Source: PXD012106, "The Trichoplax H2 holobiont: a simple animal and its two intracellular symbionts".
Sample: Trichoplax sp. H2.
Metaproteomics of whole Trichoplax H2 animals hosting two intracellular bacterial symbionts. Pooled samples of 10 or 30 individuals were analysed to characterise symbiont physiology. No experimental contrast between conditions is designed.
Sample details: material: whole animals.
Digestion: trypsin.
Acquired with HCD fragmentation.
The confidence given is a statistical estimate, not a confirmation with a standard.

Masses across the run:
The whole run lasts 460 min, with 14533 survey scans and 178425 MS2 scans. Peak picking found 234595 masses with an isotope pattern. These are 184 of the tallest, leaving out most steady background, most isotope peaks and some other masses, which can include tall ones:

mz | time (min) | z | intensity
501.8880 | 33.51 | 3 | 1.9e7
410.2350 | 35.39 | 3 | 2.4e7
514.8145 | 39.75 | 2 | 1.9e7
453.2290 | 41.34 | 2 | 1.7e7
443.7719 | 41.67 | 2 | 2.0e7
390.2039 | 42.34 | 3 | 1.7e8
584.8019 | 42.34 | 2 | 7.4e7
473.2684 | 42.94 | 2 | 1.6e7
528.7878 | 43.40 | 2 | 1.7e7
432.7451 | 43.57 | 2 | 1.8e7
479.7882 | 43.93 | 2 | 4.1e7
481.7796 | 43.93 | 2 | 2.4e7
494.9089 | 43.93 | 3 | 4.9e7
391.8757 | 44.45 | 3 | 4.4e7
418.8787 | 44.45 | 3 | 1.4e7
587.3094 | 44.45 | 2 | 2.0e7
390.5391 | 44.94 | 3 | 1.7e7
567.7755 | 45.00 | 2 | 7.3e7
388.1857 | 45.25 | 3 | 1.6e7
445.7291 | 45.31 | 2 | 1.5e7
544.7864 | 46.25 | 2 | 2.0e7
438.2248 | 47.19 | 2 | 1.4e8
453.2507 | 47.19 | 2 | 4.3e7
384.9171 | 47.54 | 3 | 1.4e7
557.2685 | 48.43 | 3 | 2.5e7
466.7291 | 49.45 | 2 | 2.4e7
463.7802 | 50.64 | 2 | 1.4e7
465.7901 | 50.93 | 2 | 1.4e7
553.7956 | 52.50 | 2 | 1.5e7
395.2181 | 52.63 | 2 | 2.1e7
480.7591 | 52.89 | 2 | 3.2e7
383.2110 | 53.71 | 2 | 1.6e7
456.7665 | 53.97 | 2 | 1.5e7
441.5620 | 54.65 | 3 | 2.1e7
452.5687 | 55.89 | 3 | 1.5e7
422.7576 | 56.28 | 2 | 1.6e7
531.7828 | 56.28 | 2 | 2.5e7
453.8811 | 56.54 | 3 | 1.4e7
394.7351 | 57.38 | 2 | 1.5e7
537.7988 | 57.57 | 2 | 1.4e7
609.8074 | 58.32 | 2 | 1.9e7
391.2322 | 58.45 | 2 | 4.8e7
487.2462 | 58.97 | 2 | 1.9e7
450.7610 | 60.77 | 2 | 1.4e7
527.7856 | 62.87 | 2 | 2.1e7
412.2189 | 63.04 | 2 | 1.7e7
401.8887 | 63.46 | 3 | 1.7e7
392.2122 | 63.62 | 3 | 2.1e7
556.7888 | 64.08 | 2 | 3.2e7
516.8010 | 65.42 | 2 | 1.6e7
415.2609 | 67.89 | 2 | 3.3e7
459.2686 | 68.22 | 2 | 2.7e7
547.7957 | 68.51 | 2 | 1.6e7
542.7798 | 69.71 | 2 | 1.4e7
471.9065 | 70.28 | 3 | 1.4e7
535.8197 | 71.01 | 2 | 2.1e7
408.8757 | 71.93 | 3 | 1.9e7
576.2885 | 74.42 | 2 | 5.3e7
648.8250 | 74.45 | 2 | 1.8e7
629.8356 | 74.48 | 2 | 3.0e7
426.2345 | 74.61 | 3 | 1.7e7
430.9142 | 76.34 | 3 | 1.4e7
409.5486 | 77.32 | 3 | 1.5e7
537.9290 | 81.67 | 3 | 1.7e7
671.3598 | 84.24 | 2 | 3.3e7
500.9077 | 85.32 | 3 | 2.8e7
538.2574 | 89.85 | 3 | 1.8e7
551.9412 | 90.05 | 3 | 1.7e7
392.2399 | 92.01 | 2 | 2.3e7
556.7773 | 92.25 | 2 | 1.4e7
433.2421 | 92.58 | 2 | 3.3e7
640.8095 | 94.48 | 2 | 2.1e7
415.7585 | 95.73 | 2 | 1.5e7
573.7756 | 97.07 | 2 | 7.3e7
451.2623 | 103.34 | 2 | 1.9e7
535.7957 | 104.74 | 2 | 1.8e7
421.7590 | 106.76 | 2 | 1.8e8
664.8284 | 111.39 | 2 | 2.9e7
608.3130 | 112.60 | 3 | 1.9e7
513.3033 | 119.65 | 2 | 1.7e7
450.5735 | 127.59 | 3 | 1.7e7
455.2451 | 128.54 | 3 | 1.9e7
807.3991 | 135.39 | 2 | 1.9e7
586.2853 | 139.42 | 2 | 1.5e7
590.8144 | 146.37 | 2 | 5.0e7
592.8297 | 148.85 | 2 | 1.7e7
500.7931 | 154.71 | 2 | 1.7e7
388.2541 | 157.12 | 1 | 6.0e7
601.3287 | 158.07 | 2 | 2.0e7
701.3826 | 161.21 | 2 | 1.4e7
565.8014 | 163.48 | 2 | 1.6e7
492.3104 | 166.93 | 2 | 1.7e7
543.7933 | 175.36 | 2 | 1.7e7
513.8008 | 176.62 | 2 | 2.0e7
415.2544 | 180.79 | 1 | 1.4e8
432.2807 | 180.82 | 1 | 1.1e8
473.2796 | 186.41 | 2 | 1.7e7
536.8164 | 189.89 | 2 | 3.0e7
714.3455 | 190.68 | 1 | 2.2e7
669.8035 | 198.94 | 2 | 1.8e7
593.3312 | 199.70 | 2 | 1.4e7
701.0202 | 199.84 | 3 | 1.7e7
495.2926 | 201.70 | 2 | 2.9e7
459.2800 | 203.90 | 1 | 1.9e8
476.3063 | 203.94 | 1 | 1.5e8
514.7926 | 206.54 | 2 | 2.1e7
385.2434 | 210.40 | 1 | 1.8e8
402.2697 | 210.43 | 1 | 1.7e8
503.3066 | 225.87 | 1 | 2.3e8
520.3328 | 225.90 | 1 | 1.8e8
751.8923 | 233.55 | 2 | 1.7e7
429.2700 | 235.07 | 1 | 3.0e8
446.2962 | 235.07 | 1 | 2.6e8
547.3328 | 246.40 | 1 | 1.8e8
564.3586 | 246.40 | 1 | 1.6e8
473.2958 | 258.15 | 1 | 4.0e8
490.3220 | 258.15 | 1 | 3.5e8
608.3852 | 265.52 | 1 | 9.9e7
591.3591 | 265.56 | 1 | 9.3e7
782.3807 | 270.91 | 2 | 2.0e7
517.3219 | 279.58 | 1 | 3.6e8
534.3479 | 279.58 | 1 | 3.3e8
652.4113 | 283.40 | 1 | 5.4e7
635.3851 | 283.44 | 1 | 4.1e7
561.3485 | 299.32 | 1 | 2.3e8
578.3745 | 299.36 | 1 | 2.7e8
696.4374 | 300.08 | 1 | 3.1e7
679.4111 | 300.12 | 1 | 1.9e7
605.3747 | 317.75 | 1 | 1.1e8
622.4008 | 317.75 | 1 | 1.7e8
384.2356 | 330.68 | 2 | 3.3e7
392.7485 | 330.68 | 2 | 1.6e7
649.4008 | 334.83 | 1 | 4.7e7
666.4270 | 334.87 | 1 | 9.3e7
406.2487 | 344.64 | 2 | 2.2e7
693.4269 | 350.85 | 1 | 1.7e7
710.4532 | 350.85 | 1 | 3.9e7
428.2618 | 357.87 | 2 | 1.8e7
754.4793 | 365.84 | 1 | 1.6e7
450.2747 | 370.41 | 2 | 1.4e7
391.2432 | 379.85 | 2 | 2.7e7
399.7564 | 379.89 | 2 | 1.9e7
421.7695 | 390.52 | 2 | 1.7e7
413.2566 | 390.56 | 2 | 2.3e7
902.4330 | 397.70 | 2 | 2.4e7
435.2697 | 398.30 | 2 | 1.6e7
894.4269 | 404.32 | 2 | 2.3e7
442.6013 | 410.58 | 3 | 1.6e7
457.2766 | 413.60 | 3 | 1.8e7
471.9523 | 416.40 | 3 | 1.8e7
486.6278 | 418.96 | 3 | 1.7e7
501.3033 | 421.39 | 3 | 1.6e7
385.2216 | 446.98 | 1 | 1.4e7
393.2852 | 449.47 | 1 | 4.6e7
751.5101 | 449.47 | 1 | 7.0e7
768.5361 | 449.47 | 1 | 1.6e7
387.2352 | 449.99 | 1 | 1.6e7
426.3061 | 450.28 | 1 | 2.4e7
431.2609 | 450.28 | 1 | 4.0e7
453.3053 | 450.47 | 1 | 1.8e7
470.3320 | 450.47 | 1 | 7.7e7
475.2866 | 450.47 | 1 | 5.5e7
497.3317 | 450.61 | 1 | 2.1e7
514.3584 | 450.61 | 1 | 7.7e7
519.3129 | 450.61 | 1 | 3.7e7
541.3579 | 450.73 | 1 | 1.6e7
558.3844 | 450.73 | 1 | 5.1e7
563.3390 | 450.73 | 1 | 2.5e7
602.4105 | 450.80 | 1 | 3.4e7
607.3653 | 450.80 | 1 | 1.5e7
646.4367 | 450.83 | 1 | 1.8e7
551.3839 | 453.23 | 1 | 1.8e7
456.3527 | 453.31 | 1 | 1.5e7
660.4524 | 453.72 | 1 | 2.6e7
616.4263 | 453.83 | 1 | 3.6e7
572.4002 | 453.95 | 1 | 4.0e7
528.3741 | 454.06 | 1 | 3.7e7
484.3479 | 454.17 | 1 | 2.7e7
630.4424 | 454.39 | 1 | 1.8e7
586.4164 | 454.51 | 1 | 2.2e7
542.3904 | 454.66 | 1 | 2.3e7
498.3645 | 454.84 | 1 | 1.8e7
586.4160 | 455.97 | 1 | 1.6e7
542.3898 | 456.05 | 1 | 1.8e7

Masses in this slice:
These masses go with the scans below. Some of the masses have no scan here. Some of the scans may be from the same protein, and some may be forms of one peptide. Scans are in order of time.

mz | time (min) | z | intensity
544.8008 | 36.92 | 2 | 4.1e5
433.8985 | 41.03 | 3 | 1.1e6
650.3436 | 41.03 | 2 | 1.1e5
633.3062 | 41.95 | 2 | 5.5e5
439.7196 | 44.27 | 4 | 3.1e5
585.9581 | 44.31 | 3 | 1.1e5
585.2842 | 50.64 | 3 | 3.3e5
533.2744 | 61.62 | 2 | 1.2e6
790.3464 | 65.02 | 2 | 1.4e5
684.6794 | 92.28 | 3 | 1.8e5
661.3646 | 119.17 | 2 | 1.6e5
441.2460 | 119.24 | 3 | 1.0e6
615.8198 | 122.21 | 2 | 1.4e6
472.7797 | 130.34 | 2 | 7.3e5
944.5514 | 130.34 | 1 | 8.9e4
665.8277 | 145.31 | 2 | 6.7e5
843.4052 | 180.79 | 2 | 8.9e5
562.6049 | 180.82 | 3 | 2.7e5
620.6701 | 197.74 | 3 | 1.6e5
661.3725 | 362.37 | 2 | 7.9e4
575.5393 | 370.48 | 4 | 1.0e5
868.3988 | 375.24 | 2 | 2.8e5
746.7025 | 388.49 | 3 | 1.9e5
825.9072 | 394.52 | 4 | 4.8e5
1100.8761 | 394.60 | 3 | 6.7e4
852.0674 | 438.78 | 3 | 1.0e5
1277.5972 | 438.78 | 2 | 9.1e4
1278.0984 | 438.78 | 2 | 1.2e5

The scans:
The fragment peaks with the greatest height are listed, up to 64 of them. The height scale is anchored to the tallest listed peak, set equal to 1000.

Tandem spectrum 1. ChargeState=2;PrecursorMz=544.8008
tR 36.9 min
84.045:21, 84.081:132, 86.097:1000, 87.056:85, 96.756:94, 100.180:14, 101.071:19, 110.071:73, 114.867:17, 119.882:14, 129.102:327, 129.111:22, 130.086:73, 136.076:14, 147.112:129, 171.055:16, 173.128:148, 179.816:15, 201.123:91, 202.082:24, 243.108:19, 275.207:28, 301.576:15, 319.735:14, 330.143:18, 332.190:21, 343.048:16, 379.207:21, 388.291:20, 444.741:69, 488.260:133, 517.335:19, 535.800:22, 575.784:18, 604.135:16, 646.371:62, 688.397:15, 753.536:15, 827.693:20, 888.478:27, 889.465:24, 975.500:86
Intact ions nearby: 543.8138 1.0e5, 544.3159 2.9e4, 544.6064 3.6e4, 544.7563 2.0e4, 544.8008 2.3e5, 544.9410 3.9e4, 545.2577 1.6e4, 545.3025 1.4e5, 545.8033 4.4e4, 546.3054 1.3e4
Marked peaks: 147.112 [y1], 275.207 [y2], 388.291 [y3], 517.335 [y4], 646.371 [y5], 888.478 [y7], 444.741 [y7++], 975.500 [y8], 488.260 [y8++], 201.123 [b2], 129.102 [y1-H2O], 130.086 [y1-NH3], 379.207 [y6-NH3++], 173.128 [a2], 535.800 [precursor-H2O++], 202.082 [int. SN], 243.108 [int. NQ], 84.045 [imm E-H2O], 84.081 [imm K-NH3], 86.097 [imm L/I], 87.056 [imm N], 101.071 [imm Q]
Call: ISNQEELKK [99%]

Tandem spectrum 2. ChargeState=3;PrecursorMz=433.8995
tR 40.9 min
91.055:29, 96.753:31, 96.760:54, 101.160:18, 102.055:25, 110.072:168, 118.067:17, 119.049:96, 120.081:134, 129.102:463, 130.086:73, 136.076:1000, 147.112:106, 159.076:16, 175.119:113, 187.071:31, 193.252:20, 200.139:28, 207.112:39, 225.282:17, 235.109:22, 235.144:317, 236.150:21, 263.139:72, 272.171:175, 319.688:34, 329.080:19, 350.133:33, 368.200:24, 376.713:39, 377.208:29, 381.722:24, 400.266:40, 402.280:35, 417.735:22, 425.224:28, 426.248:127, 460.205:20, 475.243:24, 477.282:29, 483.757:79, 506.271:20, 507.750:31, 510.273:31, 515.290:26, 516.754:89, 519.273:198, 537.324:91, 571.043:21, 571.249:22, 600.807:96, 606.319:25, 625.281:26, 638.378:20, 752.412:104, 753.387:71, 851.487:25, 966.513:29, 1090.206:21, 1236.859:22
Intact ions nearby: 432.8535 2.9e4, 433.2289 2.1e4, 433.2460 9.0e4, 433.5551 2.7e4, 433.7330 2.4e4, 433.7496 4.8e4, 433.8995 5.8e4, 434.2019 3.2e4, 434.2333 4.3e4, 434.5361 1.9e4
Marked peaks: 175.119 [y1], 272.171 [y2], 400.266 [y3], 537.324 [y4], 638.378 [y5], 319.688 [y5++], 752.412 [y6], 376.713 [y6++], 851.487 [y7], 426.248 [y7++], 966.513 [y8], 483.757 [y8++], 519.273 [y9++], 600.807 [y10++], 263.139 [b2], 368.200 [y6-NH3++], 417.735 [y7-NH3++], 475.243 [y8-NH3++], 510.273 [y9-H2O++], 235.144 [a2], 159.076 [int. AD-CO], 187.071 [int. AD], 207.112 [int. YA-CO], 235.109 [int. YA], 350.133 [int. YAD], 110.072 [imm H], 136.076 [imm Y], 236.150 [a2 isotope]
Call: VYADVNTHKPR [99%]

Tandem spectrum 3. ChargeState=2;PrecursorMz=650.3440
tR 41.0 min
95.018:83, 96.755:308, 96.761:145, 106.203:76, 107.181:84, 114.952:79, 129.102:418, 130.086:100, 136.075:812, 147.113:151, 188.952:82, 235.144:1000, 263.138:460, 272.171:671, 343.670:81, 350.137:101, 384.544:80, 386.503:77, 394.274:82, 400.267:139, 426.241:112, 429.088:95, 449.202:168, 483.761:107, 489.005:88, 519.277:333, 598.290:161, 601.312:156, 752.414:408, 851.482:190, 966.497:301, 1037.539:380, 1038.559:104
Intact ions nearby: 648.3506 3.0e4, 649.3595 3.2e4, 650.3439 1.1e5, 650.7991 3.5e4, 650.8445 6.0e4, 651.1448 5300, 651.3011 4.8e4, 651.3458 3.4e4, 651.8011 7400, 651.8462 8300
The same neutral mass as scan 2, at another charge and at about the same time. The peaks in common include scan 2's b2, y2, y3, y6, y7, y7++, y8++ and y9++.
Marked peaks: 272.171 [y2], 400.267 [y3], 752.414 [y6], 851.482 [y7], 426.241 [y7++], 483.761 [y8++], 1037.539 [y9], 519.277 [y9++], 263.138 [b2], 449.202 [b4], 235.144 [a2], 350.137 [int. YAD], 136.075 [imm Y]
Call: VYADVNTHKPR [99%]

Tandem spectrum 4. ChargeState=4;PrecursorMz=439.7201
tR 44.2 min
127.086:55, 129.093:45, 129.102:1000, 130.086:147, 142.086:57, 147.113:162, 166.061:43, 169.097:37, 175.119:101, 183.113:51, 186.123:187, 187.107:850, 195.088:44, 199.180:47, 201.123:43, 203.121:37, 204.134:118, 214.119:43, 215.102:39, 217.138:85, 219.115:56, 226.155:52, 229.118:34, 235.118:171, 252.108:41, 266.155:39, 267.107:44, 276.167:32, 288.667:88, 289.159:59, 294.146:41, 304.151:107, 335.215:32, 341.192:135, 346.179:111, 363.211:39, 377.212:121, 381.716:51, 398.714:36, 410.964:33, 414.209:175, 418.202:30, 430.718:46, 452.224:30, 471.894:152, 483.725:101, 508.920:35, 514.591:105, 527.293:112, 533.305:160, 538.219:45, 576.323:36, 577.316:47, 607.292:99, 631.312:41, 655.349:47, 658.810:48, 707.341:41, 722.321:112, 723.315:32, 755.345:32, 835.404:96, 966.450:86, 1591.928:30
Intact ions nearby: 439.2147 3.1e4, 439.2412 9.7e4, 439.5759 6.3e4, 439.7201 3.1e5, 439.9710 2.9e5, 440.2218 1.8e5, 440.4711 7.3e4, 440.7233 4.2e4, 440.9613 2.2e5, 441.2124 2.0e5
Marked peaks: 147.113 [y1], 204.134 [y2], 341.192 [y3], 607.292 [y5], 304.151 [y5++], 722.321 [y6], 835.404 [y7], 418.202 [y7++], 966.450 [y8], 483.725 [y8++], 658.810 [y11++], 707.341 [y12++], 471.894 [y12+++], 514.591 [y13+++], 410.964 [y14++++], 215.102 [b2], 577.316 [b5], 289.159 [b5++], 346.179 [b6++], 129.102 [y1-H2O], 130.086 [y1-NH3], 186.123 [y2-H2O], 452.224 [y4-H2O], 187.107 [a2], 195.088 [int. HG], 201.123 [int. ID-CO], 214.119 [int. NV], 226.155 [int. KP], 229.118 [int. ID], 235.118 [int. PH], 252.108 [int. HN], 267.107 [int. HE], 363.211 [int. KPH]
Call: DVKPHNVMIDHEHGK [99%]
Probably co-isolated: RQELQQGVTTR (3+), giving 175.119 [y1], 276.167 [y2], 377.212 [y3], 414.209 [b3], 527.293 [b4], 533.305 [y5], 655.349 [b5]

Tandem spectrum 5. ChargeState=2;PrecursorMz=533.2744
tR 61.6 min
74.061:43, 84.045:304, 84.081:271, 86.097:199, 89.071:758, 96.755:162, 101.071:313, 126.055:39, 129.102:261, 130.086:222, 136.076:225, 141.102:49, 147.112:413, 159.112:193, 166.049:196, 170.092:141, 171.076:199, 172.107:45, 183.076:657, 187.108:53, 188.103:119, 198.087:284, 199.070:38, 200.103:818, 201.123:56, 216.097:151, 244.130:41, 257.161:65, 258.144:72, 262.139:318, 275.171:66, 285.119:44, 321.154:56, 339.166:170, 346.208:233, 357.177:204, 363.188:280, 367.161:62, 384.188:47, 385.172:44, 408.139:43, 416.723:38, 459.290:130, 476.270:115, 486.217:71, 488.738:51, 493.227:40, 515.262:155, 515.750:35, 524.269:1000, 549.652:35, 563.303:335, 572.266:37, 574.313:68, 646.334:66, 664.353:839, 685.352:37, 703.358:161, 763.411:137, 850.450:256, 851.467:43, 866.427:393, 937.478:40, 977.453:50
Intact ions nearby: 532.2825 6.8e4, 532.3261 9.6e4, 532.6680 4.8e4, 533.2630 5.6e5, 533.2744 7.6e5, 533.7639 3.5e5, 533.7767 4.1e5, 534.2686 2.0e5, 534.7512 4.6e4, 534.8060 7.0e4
Marked peaks: 147.112 [y1], 262.139 [y2], 363.188 [y3], 476.270 [y4], 563.303 [y5], 664.353 [y6], 850.450 [y8], 937.478 [y9], 216.097 [b2], 703.358 [b7], 129.102 [y1-H2O], 130.086 [y1-NH3], 244.130 [y2-H2O], 646.334 [y6-H2O], 416.723 [y8-H2O++], 198.087 [b2-H2O], 199.070 [b2-NH3], 285.119 [b3-H2O], 384.188 [b4-H2O], 385.172 [b4-NH3], 486.217 [b5-NH3], 572.266 [b6-H2O], 685.352 [b7-H2O], 101.071 [a1], 188.103 [a2], 524.269 [precursor-H2O++], 159.112 [int. SV-CO], 187.108 [int. SV], 201.123 [int. VT], 74.061 [imm T], 84.045 [imm Q-NH3], 84.081 [imm K-NH3], 86.097 [imm L/I]
Call: QSSVTSLTDK [99%]

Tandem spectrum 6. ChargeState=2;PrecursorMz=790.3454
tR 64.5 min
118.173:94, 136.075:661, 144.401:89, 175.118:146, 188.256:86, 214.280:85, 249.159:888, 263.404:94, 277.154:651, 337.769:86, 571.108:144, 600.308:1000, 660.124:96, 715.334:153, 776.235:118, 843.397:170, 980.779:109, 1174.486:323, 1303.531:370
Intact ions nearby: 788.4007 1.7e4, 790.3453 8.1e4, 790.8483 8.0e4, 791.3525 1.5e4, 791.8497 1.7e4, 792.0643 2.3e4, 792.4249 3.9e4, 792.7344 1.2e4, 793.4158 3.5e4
Marked peaks: 175.118 [y1], 600.308 [y5], 715.334 [y6], 843.397 [y7], 1174.486 [y10], 1303.531 [y11], 277.154 [b2], 249.159 [a2], 136.075 [imm Y]
Call: IYESDEQDPQAER [99%]

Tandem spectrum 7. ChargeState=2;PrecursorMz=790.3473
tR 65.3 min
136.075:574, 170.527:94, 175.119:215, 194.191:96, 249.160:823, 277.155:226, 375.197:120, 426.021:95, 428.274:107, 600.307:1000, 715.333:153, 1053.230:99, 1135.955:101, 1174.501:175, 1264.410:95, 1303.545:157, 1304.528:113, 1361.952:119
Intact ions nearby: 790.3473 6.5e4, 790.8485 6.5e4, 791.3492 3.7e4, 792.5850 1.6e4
The same precursor as scan 6. Recurring here: that scan's b2, y1, y5, y6, y10 and y11.
Marked peaks: 175.119 [y1], 375.197 [y3], 600.307 [y5], 715.333 [y6], 1174.501 [y10], 1303.545 [y11], 277.155 [b2], 249.160 [a2], 136.075 [imm Y]
Call: IYESDEQDPQAER [99%]

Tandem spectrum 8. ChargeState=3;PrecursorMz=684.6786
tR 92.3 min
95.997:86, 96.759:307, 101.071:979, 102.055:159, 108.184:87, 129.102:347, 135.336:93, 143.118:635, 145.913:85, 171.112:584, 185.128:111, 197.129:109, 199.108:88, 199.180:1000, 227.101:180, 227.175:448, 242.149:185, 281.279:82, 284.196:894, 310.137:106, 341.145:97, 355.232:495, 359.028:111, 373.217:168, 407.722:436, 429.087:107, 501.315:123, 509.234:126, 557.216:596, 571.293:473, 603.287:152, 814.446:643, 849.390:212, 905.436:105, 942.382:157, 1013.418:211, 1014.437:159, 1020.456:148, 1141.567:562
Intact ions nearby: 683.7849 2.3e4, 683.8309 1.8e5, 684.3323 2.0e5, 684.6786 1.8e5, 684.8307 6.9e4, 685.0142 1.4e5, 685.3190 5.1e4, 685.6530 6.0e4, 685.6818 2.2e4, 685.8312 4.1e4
Marked peaks: 373.217 [y3], 501.315 [y4], 814.446 [y7], 407.722 [y7++], 1141.567 [y10], 571.293 [y10++], 849.390 [y15++], 227.175 [b2], 355.232 [b3], 199.180 [a2], 341.145 [int. PEN], 557.216 [int. PENTD], 101.071 [imm Q], 102.055 [imm E]
Call: IIQPENTDPTEPSEKPTR [90%]

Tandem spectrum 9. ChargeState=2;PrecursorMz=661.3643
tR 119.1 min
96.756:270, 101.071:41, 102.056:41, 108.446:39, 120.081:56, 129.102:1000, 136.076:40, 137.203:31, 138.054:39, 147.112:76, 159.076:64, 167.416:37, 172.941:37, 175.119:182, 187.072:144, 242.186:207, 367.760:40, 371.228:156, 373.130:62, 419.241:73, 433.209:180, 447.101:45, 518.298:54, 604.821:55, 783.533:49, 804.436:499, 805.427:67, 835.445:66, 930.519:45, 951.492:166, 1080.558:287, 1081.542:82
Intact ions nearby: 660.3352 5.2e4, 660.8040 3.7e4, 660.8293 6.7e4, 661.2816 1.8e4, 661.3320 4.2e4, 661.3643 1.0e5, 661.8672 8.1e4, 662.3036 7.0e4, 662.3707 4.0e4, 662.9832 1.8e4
Marked peaks: 175.119 [y1], 804.436 [y7], 951.492 [y8], 1080.558 [y9], 604.821 [y10++], 242.186 [b2], 371.228 [b3], 518.298 [b4], 930.519 [b8-H2O], 101.071 [imm Q], 102.056 [imm E], 120.081 [imm F], 136.076 [imm Y]
Call: IKEFPAVYAQR [98%]

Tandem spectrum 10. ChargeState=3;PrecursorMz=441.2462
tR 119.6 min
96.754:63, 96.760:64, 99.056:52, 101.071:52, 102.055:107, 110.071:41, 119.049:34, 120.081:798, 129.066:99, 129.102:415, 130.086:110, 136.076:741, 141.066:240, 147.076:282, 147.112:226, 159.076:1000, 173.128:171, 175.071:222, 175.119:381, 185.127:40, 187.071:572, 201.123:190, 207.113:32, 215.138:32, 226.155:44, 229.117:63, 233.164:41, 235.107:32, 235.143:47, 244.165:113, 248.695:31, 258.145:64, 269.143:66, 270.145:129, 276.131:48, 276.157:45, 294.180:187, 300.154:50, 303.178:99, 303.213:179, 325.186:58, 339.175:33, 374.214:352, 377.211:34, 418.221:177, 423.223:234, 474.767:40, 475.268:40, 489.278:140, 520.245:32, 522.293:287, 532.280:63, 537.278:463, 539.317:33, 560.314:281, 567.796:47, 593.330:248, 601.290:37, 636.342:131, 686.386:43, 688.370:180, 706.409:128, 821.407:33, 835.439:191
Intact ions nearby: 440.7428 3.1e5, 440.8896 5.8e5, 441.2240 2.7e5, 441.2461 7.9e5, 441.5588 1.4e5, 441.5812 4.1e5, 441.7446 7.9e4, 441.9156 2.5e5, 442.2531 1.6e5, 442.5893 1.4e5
Marked peaks: 175.119 [y1], 303.178 [y2], 374.214 [y3], 537.278 [y4], 269.143 [y4++], 636.342 [y5], 686.386 [b6], 474.767 [b8++], 101.071 [imm Q], 102.055 [imm E], 120.081 [imm F], 136.076 [imm Y], 475.268 [b8++ isotope]
Call: IKEFPAVYAQR [95%]
Probably co-isolated: DAADLFQAGEKR (3+), giving 187.071 [b2], 303.213 [y2], 489.278 [y4], 560.314 [y5], 688.370 [y6], 835.439 [y7]

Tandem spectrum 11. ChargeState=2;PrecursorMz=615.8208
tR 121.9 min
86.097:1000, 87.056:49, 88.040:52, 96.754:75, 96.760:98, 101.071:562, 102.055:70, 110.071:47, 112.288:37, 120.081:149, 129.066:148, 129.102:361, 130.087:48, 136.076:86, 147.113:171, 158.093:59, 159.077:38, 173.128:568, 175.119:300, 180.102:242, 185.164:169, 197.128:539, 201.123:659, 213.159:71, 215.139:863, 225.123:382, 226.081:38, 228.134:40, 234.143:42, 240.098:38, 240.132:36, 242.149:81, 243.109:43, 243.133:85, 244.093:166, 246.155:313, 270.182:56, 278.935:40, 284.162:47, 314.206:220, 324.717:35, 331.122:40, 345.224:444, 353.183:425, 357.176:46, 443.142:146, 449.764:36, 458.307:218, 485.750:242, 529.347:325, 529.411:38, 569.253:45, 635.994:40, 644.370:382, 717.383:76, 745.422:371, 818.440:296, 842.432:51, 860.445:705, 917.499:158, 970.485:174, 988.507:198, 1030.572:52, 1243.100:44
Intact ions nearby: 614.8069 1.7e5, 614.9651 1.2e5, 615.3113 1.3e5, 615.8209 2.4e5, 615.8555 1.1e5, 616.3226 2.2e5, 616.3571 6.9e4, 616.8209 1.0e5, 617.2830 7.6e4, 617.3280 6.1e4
Marked peaks: 175.119 [y1], 246.155 [y2], 345.224 [y3], 458.307 [y4], 529.347 [y5], 644.370 [y6], 745.422 [y7], 860.445 [y8], 988.507 [y9], 243.133 [b2], 158.093 [y1-NH3], 842.432 [y8-H2O], 970.485 [y9-H2O], 485.750 [y9-H2O++], 225.123 [b2-H2O], 353.183 [b3-H2O], 569.253 [b5-H2O], 102.055 [a1], 215.139 [a2], 185.164 [int. IV-CO], 213.159 [int. IV], 242.149 [int. LQ], 244.093 [int. QD], 357.176 [int. LQD], 86.097 [imm L/I], 88.040 [imm D], 101.071 [imm Q]
Call: ELQDTDAIVAR [99%]

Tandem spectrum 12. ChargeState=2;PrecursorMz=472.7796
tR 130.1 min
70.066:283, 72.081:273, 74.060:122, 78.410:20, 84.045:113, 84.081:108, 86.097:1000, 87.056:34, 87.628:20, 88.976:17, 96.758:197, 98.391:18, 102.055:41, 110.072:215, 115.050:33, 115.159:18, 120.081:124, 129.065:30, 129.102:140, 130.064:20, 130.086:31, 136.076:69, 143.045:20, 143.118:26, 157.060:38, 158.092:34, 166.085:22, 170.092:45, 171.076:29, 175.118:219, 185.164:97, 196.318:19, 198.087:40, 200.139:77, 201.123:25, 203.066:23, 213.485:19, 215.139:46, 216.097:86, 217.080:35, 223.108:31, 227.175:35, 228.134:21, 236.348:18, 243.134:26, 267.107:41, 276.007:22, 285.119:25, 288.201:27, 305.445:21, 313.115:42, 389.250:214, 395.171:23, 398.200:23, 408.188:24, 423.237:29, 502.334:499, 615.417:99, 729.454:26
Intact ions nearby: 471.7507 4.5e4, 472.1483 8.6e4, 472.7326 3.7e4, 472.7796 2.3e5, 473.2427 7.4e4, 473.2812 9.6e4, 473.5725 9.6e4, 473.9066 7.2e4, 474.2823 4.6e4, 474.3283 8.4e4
Marked peaks: 175.118 [y1], 288.201 [y2], 389.250 [y3], 502.334 [y4], 615.417 [y5], 729.454 [y6], 115.050 [b2], 216.097 [b3], 158.092 [y1-NH3], 198.087 [b3-H2O], 313.115 [b4-NH3], 87.056 [a2], 200.139 [int. NI-CO], 215.139 [int. IT], 227.175 [int. II], 228.134 [int. NI], 74.060 [imm T], 86.097 [imm L/I]
Call: GGTNIITLR [99%]

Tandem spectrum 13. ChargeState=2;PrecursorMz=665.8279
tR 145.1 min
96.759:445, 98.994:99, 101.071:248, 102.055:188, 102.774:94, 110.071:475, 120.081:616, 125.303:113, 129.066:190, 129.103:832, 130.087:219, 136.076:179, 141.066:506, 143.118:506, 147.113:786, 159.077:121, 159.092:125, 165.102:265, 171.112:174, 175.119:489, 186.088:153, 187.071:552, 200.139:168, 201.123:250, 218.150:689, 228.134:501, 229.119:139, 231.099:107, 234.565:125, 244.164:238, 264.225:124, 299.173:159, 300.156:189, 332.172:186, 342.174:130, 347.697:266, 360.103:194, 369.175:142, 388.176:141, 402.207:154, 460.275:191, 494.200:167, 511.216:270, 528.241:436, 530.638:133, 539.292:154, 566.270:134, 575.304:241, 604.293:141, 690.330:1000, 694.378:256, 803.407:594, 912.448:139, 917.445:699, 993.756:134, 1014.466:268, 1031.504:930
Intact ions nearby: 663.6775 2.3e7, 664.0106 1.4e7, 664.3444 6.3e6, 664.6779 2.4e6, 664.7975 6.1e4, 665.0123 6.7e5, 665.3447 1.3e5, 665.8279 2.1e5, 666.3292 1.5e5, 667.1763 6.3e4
Marked peaks: 147.113 [y1], 218.150 [y2], 460.275 [y4], 575.304 [y5], 690.330 [y6], 803.407 [y7], 402.207 [y7++], 917.445 [y8], 1031.504 [y9], 187.071 [b2], 300.156 [b3], 528.241 [b5], 129.103 [y1-H2O], 130.087 [y1-NH3], 200.139 [y2-H2O], 201.123 [y2-NH3], 1014.466 [y9-NH3], 511.216 [b5-NH3], 159.077 [a2], 228.134 [int. IN], 229.119 [int. DI], 342.174 [int. INN], 360.103 [int. DDE], 102.055 [imm E]
Call: ADINNIDDEIAK [99%]

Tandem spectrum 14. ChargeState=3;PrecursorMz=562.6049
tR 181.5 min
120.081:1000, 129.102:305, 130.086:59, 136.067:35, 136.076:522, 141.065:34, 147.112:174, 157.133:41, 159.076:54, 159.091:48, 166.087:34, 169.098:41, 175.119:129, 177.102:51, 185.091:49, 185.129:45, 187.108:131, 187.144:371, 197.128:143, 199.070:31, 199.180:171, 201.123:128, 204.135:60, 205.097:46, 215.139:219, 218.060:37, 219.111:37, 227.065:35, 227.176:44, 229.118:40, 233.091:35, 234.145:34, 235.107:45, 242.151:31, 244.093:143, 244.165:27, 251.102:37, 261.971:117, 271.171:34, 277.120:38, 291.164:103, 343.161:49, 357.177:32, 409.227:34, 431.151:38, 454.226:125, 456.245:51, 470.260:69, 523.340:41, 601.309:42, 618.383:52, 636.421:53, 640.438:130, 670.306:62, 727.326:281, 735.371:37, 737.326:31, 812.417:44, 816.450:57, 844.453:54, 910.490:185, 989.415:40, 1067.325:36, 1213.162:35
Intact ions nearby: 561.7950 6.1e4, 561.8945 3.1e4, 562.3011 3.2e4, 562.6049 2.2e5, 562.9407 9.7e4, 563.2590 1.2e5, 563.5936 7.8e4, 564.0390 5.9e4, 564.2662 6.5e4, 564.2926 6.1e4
Marked peaks: 147.112 [y1], 204.135 [y2], 291.164 [y3], 454.226 [y4], 670.306 [y6], 727.326 [y7], 989.415 [y9], 227.176 [b2], 470.260 [b4], 812.417 [b7], 129.102 [y1-H2O], 130.086 [y1-NH3], 187.108 [y2-NH3], 199.180 [a2], 177.102 [int. FG-CO], 205.097 [int. FG], 233.091 [int. YS-H2O], 242.151 [int. IQ], 244.093 [int. QD], 251.102 [int. YS], 343.161 [int. QDV], 357.177 [int. IQD], 456.245 [int. IQDV], 120.081 [imm F], 136.076 [imm Y]
Call: IIQDVQDFGSEYSGK [99%]

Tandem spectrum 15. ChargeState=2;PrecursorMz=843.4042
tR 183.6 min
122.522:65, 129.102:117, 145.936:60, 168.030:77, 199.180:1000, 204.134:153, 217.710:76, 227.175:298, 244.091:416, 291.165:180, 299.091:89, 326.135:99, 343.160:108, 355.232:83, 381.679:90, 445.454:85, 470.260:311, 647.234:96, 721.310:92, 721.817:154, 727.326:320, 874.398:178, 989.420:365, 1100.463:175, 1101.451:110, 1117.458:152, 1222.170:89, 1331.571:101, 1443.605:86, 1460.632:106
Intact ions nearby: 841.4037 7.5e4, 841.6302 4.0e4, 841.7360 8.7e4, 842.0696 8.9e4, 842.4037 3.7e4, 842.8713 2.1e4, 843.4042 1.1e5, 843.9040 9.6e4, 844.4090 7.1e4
The same neutral mass as scan 14, at another charge, but 2 min later. The peaks in common include scan 14's b2, b4, y2, y3, y7 and y9.
Marked peaks: 204.134 [y2], 291.165 [y3], 727.326 [y7], 874.398 [y8], 989.420 [y9], 1331.571 [y12], 227.175 [b2], 355.232 [b3], 470.260 [b4], 129.102 [y1-H2O], 721.310 [y13-H2O++], 199.180 [a2], 244.091 [int. QD], 343.160 [int. QDV], 721.817 [y13-H2O++ isotope]
Call: IIQDVQDFGSEYSGK [99%]

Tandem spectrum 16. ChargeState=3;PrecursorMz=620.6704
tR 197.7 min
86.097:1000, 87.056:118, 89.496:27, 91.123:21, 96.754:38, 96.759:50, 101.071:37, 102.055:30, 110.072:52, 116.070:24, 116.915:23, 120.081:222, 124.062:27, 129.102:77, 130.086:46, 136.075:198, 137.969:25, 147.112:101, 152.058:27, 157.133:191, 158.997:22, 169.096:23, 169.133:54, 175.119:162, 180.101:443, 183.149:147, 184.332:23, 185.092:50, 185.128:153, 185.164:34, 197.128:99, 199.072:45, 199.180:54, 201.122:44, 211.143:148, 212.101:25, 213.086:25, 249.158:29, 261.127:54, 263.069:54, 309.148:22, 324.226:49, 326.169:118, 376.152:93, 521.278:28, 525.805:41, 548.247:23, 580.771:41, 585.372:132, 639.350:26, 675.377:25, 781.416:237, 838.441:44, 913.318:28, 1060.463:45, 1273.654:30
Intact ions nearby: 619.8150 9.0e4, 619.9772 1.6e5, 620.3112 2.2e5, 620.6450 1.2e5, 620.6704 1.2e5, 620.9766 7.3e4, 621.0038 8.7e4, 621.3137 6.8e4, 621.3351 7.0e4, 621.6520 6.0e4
Marked peaks: 175.119 [y1], 585.372 [y5], 525.805 [y9++], 675.377 [y12++], 781.416 [y14++], 521.278 [y14+++], 838.441 [y15++], 185.128 [b2], 157.133 [a2], 86.097 [imm L/I], 87.056 [imm N]
Call: ALNPDDALPRPDPVITR [90%]

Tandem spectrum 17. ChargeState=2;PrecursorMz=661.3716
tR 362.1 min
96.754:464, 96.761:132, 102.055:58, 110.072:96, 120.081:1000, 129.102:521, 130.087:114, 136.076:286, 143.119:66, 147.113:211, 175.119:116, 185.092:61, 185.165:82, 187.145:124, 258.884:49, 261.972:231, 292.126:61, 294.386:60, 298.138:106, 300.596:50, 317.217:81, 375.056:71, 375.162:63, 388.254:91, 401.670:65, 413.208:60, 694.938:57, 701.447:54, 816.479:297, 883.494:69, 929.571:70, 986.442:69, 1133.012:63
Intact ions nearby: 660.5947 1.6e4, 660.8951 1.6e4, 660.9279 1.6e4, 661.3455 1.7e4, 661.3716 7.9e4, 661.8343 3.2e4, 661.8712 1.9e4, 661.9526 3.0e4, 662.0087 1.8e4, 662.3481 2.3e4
Marked peaks: 147.113 [y1], 317.217 [y3], 388.254 [y4], 701.447 [y7], 816.479 [y8], 929.571 [y9], 292.126 [b3], 129.102 [y1-H2O], 130.087 [y1-NH3], 375.162 [b4-H2O], 120.081 [imm F]
Call: GSFTIDSLIAGIK [99%]

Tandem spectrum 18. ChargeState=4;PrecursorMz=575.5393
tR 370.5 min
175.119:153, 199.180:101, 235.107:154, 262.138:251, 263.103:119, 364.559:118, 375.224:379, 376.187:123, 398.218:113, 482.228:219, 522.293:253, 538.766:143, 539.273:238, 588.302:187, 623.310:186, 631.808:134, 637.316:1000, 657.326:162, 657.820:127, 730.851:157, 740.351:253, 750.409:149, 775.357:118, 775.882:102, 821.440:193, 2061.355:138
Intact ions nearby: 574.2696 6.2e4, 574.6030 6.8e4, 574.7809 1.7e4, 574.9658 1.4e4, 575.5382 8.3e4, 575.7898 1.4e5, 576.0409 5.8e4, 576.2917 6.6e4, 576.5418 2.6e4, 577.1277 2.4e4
Marked peaks: 262.138 [y2], 375.224 [y3], 522.293 [y4], 637.316 [y5], 750.409 [y6], 821.440 [y7], 398.218 [b3], 482.228 [b8++], 538.766 [b9++], 588.302 [b10++], 631.808 [b11++], 623.310 [b11-NH3++], 730.851 [b13-H2O++], 235.107 [int. DF-CO], 263.103 [int. DF], 376.187 [int. IDF]
Call: FIHGENQHLVSSEAIDFLDK [99%]

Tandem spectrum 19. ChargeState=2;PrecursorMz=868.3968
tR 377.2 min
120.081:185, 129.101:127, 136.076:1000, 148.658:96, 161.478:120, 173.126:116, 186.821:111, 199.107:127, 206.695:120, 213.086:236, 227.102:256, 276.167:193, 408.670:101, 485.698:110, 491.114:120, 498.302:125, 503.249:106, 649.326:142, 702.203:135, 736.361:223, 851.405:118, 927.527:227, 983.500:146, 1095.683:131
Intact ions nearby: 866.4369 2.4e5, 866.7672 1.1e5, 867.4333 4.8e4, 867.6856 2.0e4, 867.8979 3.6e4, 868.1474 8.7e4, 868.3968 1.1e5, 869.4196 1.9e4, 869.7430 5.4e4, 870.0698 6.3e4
Marked peaks: 503.249 [y4], 649.326 [b5], 136.076 [imm Y]
Call: RIYESDEQDPQAER [60%]

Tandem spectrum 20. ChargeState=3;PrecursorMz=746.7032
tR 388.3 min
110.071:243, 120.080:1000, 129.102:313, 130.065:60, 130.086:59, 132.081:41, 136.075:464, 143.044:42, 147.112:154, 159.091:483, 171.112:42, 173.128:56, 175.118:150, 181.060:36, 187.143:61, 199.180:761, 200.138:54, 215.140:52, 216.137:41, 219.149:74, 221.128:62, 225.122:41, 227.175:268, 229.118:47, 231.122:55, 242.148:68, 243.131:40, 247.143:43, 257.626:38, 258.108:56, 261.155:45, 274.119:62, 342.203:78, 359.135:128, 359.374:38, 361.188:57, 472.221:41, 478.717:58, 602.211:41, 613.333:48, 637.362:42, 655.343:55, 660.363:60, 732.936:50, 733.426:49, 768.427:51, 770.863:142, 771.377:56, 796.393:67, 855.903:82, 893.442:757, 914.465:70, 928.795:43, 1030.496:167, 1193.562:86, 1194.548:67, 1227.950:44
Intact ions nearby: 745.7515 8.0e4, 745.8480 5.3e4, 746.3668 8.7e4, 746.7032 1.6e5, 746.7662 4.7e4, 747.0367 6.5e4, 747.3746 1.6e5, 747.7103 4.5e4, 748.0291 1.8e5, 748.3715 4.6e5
Marked peaks: 175.118 [y1], 796.393 [y7], 893.442 [y8], 1030.496 [y9], 1193.562 [y10], 770.863 [y13++], 855.903 [y15++], 227.175 [b2], 342.203 [b3], 361.188 [y6-H2O++], 199.180 [a2], 171.112 [int. GL], 229.118 [int. ID], 242.148 [int. GLA], 359.135 [int. DWG], 472.221 [int. IDWG], 110.071 [imm H], 120.080 [imm F], 136.075 [imm Y], 159.091 [imm W]
Call: LIDWGLAEFYHPGTSYNVR [99%]

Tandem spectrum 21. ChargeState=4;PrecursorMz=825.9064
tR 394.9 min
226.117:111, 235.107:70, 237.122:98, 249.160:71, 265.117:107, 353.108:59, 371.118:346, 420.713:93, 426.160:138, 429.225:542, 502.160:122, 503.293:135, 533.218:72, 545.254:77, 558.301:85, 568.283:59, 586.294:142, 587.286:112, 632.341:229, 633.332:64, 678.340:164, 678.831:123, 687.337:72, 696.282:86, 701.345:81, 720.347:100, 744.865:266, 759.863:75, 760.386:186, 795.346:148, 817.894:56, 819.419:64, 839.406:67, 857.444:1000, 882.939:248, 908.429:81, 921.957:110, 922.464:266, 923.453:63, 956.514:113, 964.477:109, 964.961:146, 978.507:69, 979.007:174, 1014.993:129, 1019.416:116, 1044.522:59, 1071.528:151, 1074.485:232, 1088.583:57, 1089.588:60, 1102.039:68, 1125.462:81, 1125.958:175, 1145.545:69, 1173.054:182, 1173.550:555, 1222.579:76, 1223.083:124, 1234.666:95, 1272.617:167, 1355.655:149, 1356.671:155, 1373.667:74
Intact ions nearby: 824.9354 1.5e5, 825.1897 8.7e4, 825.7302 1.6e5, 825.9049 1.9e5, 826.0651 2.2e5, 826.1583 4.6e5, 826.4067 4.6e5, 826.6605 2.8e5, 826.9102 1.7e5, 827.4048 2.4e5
Marked peaks: 503.293 [y4], 632.341 [y5], 760.386 [y6], 857.444 [y7], 429.225 [y7++], 956.514 [y8], 1071.528 [y9], 701.345 [y12++], 744.865 [y13++], 882.939 [y15++], 964.477 [y16++], 1014.993 [y17++], 235.107 [b2], 586.294 [b5], 1074.485 [b9], 1173.550 [b10], 587.286 [b10++], 1272.617 [b11], 1373.667 [b12], 687.337 [b12++], 1173.054 [b20++], 1222.579 [b21++], 420.713 [y7-NH3++], 817.894 [y14-NH3++], 568.283 [b5-H2O], 1355.655 [b12-H2O], 678.340 [b12-H2O++], 759.863 [b13-H2O++], 558.301 [a5], 226.117 [int. PQ], 237.122 [int. TY-CO], 265.117 [int. TY], 1223.083 [b21++ isotope]
Call: SFITHPEFDVVTYLYSSDKDVPQETNLR [99%]

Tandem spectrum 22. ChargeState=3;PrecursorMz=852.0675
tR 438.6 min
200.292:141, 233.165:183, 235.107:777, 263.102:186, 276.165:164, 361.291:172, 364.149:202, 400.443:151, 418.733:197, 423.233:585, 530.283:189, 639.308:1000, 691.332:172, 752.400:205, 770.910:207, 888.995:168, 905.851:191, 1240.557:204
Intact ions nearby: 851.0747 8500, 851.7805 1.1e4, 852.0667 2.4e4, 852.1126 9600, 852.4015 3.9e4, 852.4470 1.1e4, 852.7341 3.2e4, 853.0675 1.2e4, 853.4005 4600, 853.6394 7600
Marked peaks: 276.165 [y2], 423.233 [y3], 639.308 [y5], 1240.557 [y10], 263.102 [b2], 364.149 [b3], 235.107 [a2]
Call: DFTYEGILDFIEEETLTDFTR [90%]

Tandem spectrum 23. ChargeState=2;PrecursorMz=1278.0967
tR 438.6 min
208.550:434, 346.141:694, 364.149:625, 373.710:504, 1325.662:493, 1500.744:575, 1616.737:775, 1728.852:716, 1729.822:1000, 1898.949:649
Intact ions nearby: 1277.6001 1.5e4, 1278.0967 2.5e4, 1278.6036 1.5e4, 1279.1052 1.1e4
Marked peaks: 1500.744 [y12], 1728.852 [y14], 1898.949 [y16], 364.149 [b3], 346.141 [b3-H2O]
Call: DFTYEGILDFIEEETLTDFTR selected as M+1 [60%]

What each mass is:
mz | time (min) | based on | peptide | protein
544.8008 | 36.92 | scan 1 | ISNQEELKK | Thioredoxin domain-containing protein (B3S7N1)
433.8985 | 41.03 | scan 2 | VYADVNTHKPR | non-specific serine/threonine protein kinase (B3RVG4)
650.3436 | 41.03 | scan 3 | VYADVNTHKPR | non-specific serine/threonine protein kinase (B3RVG4)
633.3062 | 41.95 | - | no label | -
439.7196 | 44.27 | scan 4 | DVKPHNVMIDHEHGK | non-specific serine/threonine protein kinase (B3RVG4)
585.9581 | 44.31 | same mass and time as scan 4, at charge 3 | DVKPHNVMIDHEHGK | non-specific serine/threonine protein kinase (B3RVG4)
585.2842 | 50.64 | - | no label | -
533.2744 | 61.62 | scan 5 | QSSVTSLTDK | Thioredoxin domain-containing protein (B3S7N1)
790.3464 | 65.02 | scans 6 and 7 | IYESDEQDPQAER | Thioredoxin domain-containing protein (B3S7N1)
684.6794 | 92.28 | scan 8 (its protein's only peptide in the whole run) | IIQPENTDPTEPSEKPTR | Uncharacterized protein (B3RZW9) (rests on one peptide)
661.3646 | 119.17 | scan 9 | IKEFPAVYAQR | Thioredoxin domain-containing protein (B3S7N1)
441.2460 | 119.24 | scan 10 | IKEFPAVYAQR | Thioredoxin domain-containing protein (B3S7N1)
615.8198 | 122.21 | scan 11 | ELQDTDAIVAR | Thioredoxin domain-containing protein (B3S7N1)
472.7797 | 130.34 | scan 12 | GGTNIITLR | non-specific serine/threonine protein kinase (B3RVG4)
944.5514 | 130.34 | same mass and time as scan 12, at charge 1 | GGTNIITLR | non-specific serine/threonine protein kinase (B3RVG4)
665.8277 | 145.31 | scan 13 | ADINNIDDEIAK | Thioredoxin domain-containing protein (B3S7N1)
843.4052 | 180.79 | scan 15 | IIQDVQDFGSEYSGK | Thioredoxin domain-containing protein (B3S7N1)
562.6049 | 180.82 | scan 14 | IIQDVQDFGSEYSGK | Thioredoxin domain-containing protein (B3S7N1)
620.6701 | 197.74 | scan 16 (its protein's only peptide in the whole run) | ALNPDDALPRPDPVITR | X-ray repair cross-complementing protein 5 (B3S9Y9) (rests on one peptide)
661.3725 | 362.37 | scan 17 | GSFTIDSLIAGIK | Thioredoxin domain-containing protein (B3S7N1)
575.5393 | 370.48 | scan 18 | FIHGENQHLVSSEAIDFLDK | non-specific serine/threonine protein kinase (B3RVG4)
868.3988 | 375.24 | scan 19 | RIYESDEQDPQAER (uncertain) | Thioredoxin domain-containing protein (B3S7N1), if the peptide is right
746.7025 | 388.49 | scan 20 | LIDWGLAEFYHPGTSYNVR | non-specific serine/threonine protein kinase (B3RVG4)
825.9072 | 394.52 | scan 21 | SFITHPEFDVVTYLYSSDKDVPQETNLR | Thioredoxin domain-containing protein (B3S7N1)
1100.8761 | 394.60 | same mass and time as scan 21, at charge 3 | SFITHPEFDVVTYLYSSDKDVPQETNLR | Thioredoxin domain-containing protein (B3S7N1)
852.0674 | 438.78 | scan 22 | DFTYEGILDFIEEETLTDFTR | Thioredoxin domain-containing protein (B3S7N1)
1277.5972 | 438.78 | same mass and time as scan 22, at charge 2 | DFTYEGILDFIEEETLTDFTR | Thioredoxin domain-containing protein (B3S7N1)
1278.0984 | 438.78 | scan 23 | DFTYEGILDFIEEETLTDFTR selected as M+1 (uncertain) | Thioredoxin domain-containing protein (B3S7N1), if the peptide is right

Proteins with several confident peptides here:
- Scans 1, 5, 6, 7, 9, 10, 11, 13, 14, 15, 17, 21 and 22: 10 peptides of Thioredoxin domain-containing protein (TRIADDRAFT_60230, B3S7N1, Trichoplax adhaerens). These scans cover residues 42-52, 65-73, 211-225, 249-259, 347-374, 390-410, 430-441, 446-458, 462-471 and 557-569 of its 929 residues. Scans 19 and 23 may belong here too.
- Scans 2, 3, 4, 12, 18 and 20: 5 peptides of non-specific serine/threonine protein kinase (TRIADDRAFT_50201, B3RVG4, Trichoplax adhaerens). These scans cover residues 8-18, 87-95, 153-167, 170-188 and 265-284 of its 317 residues.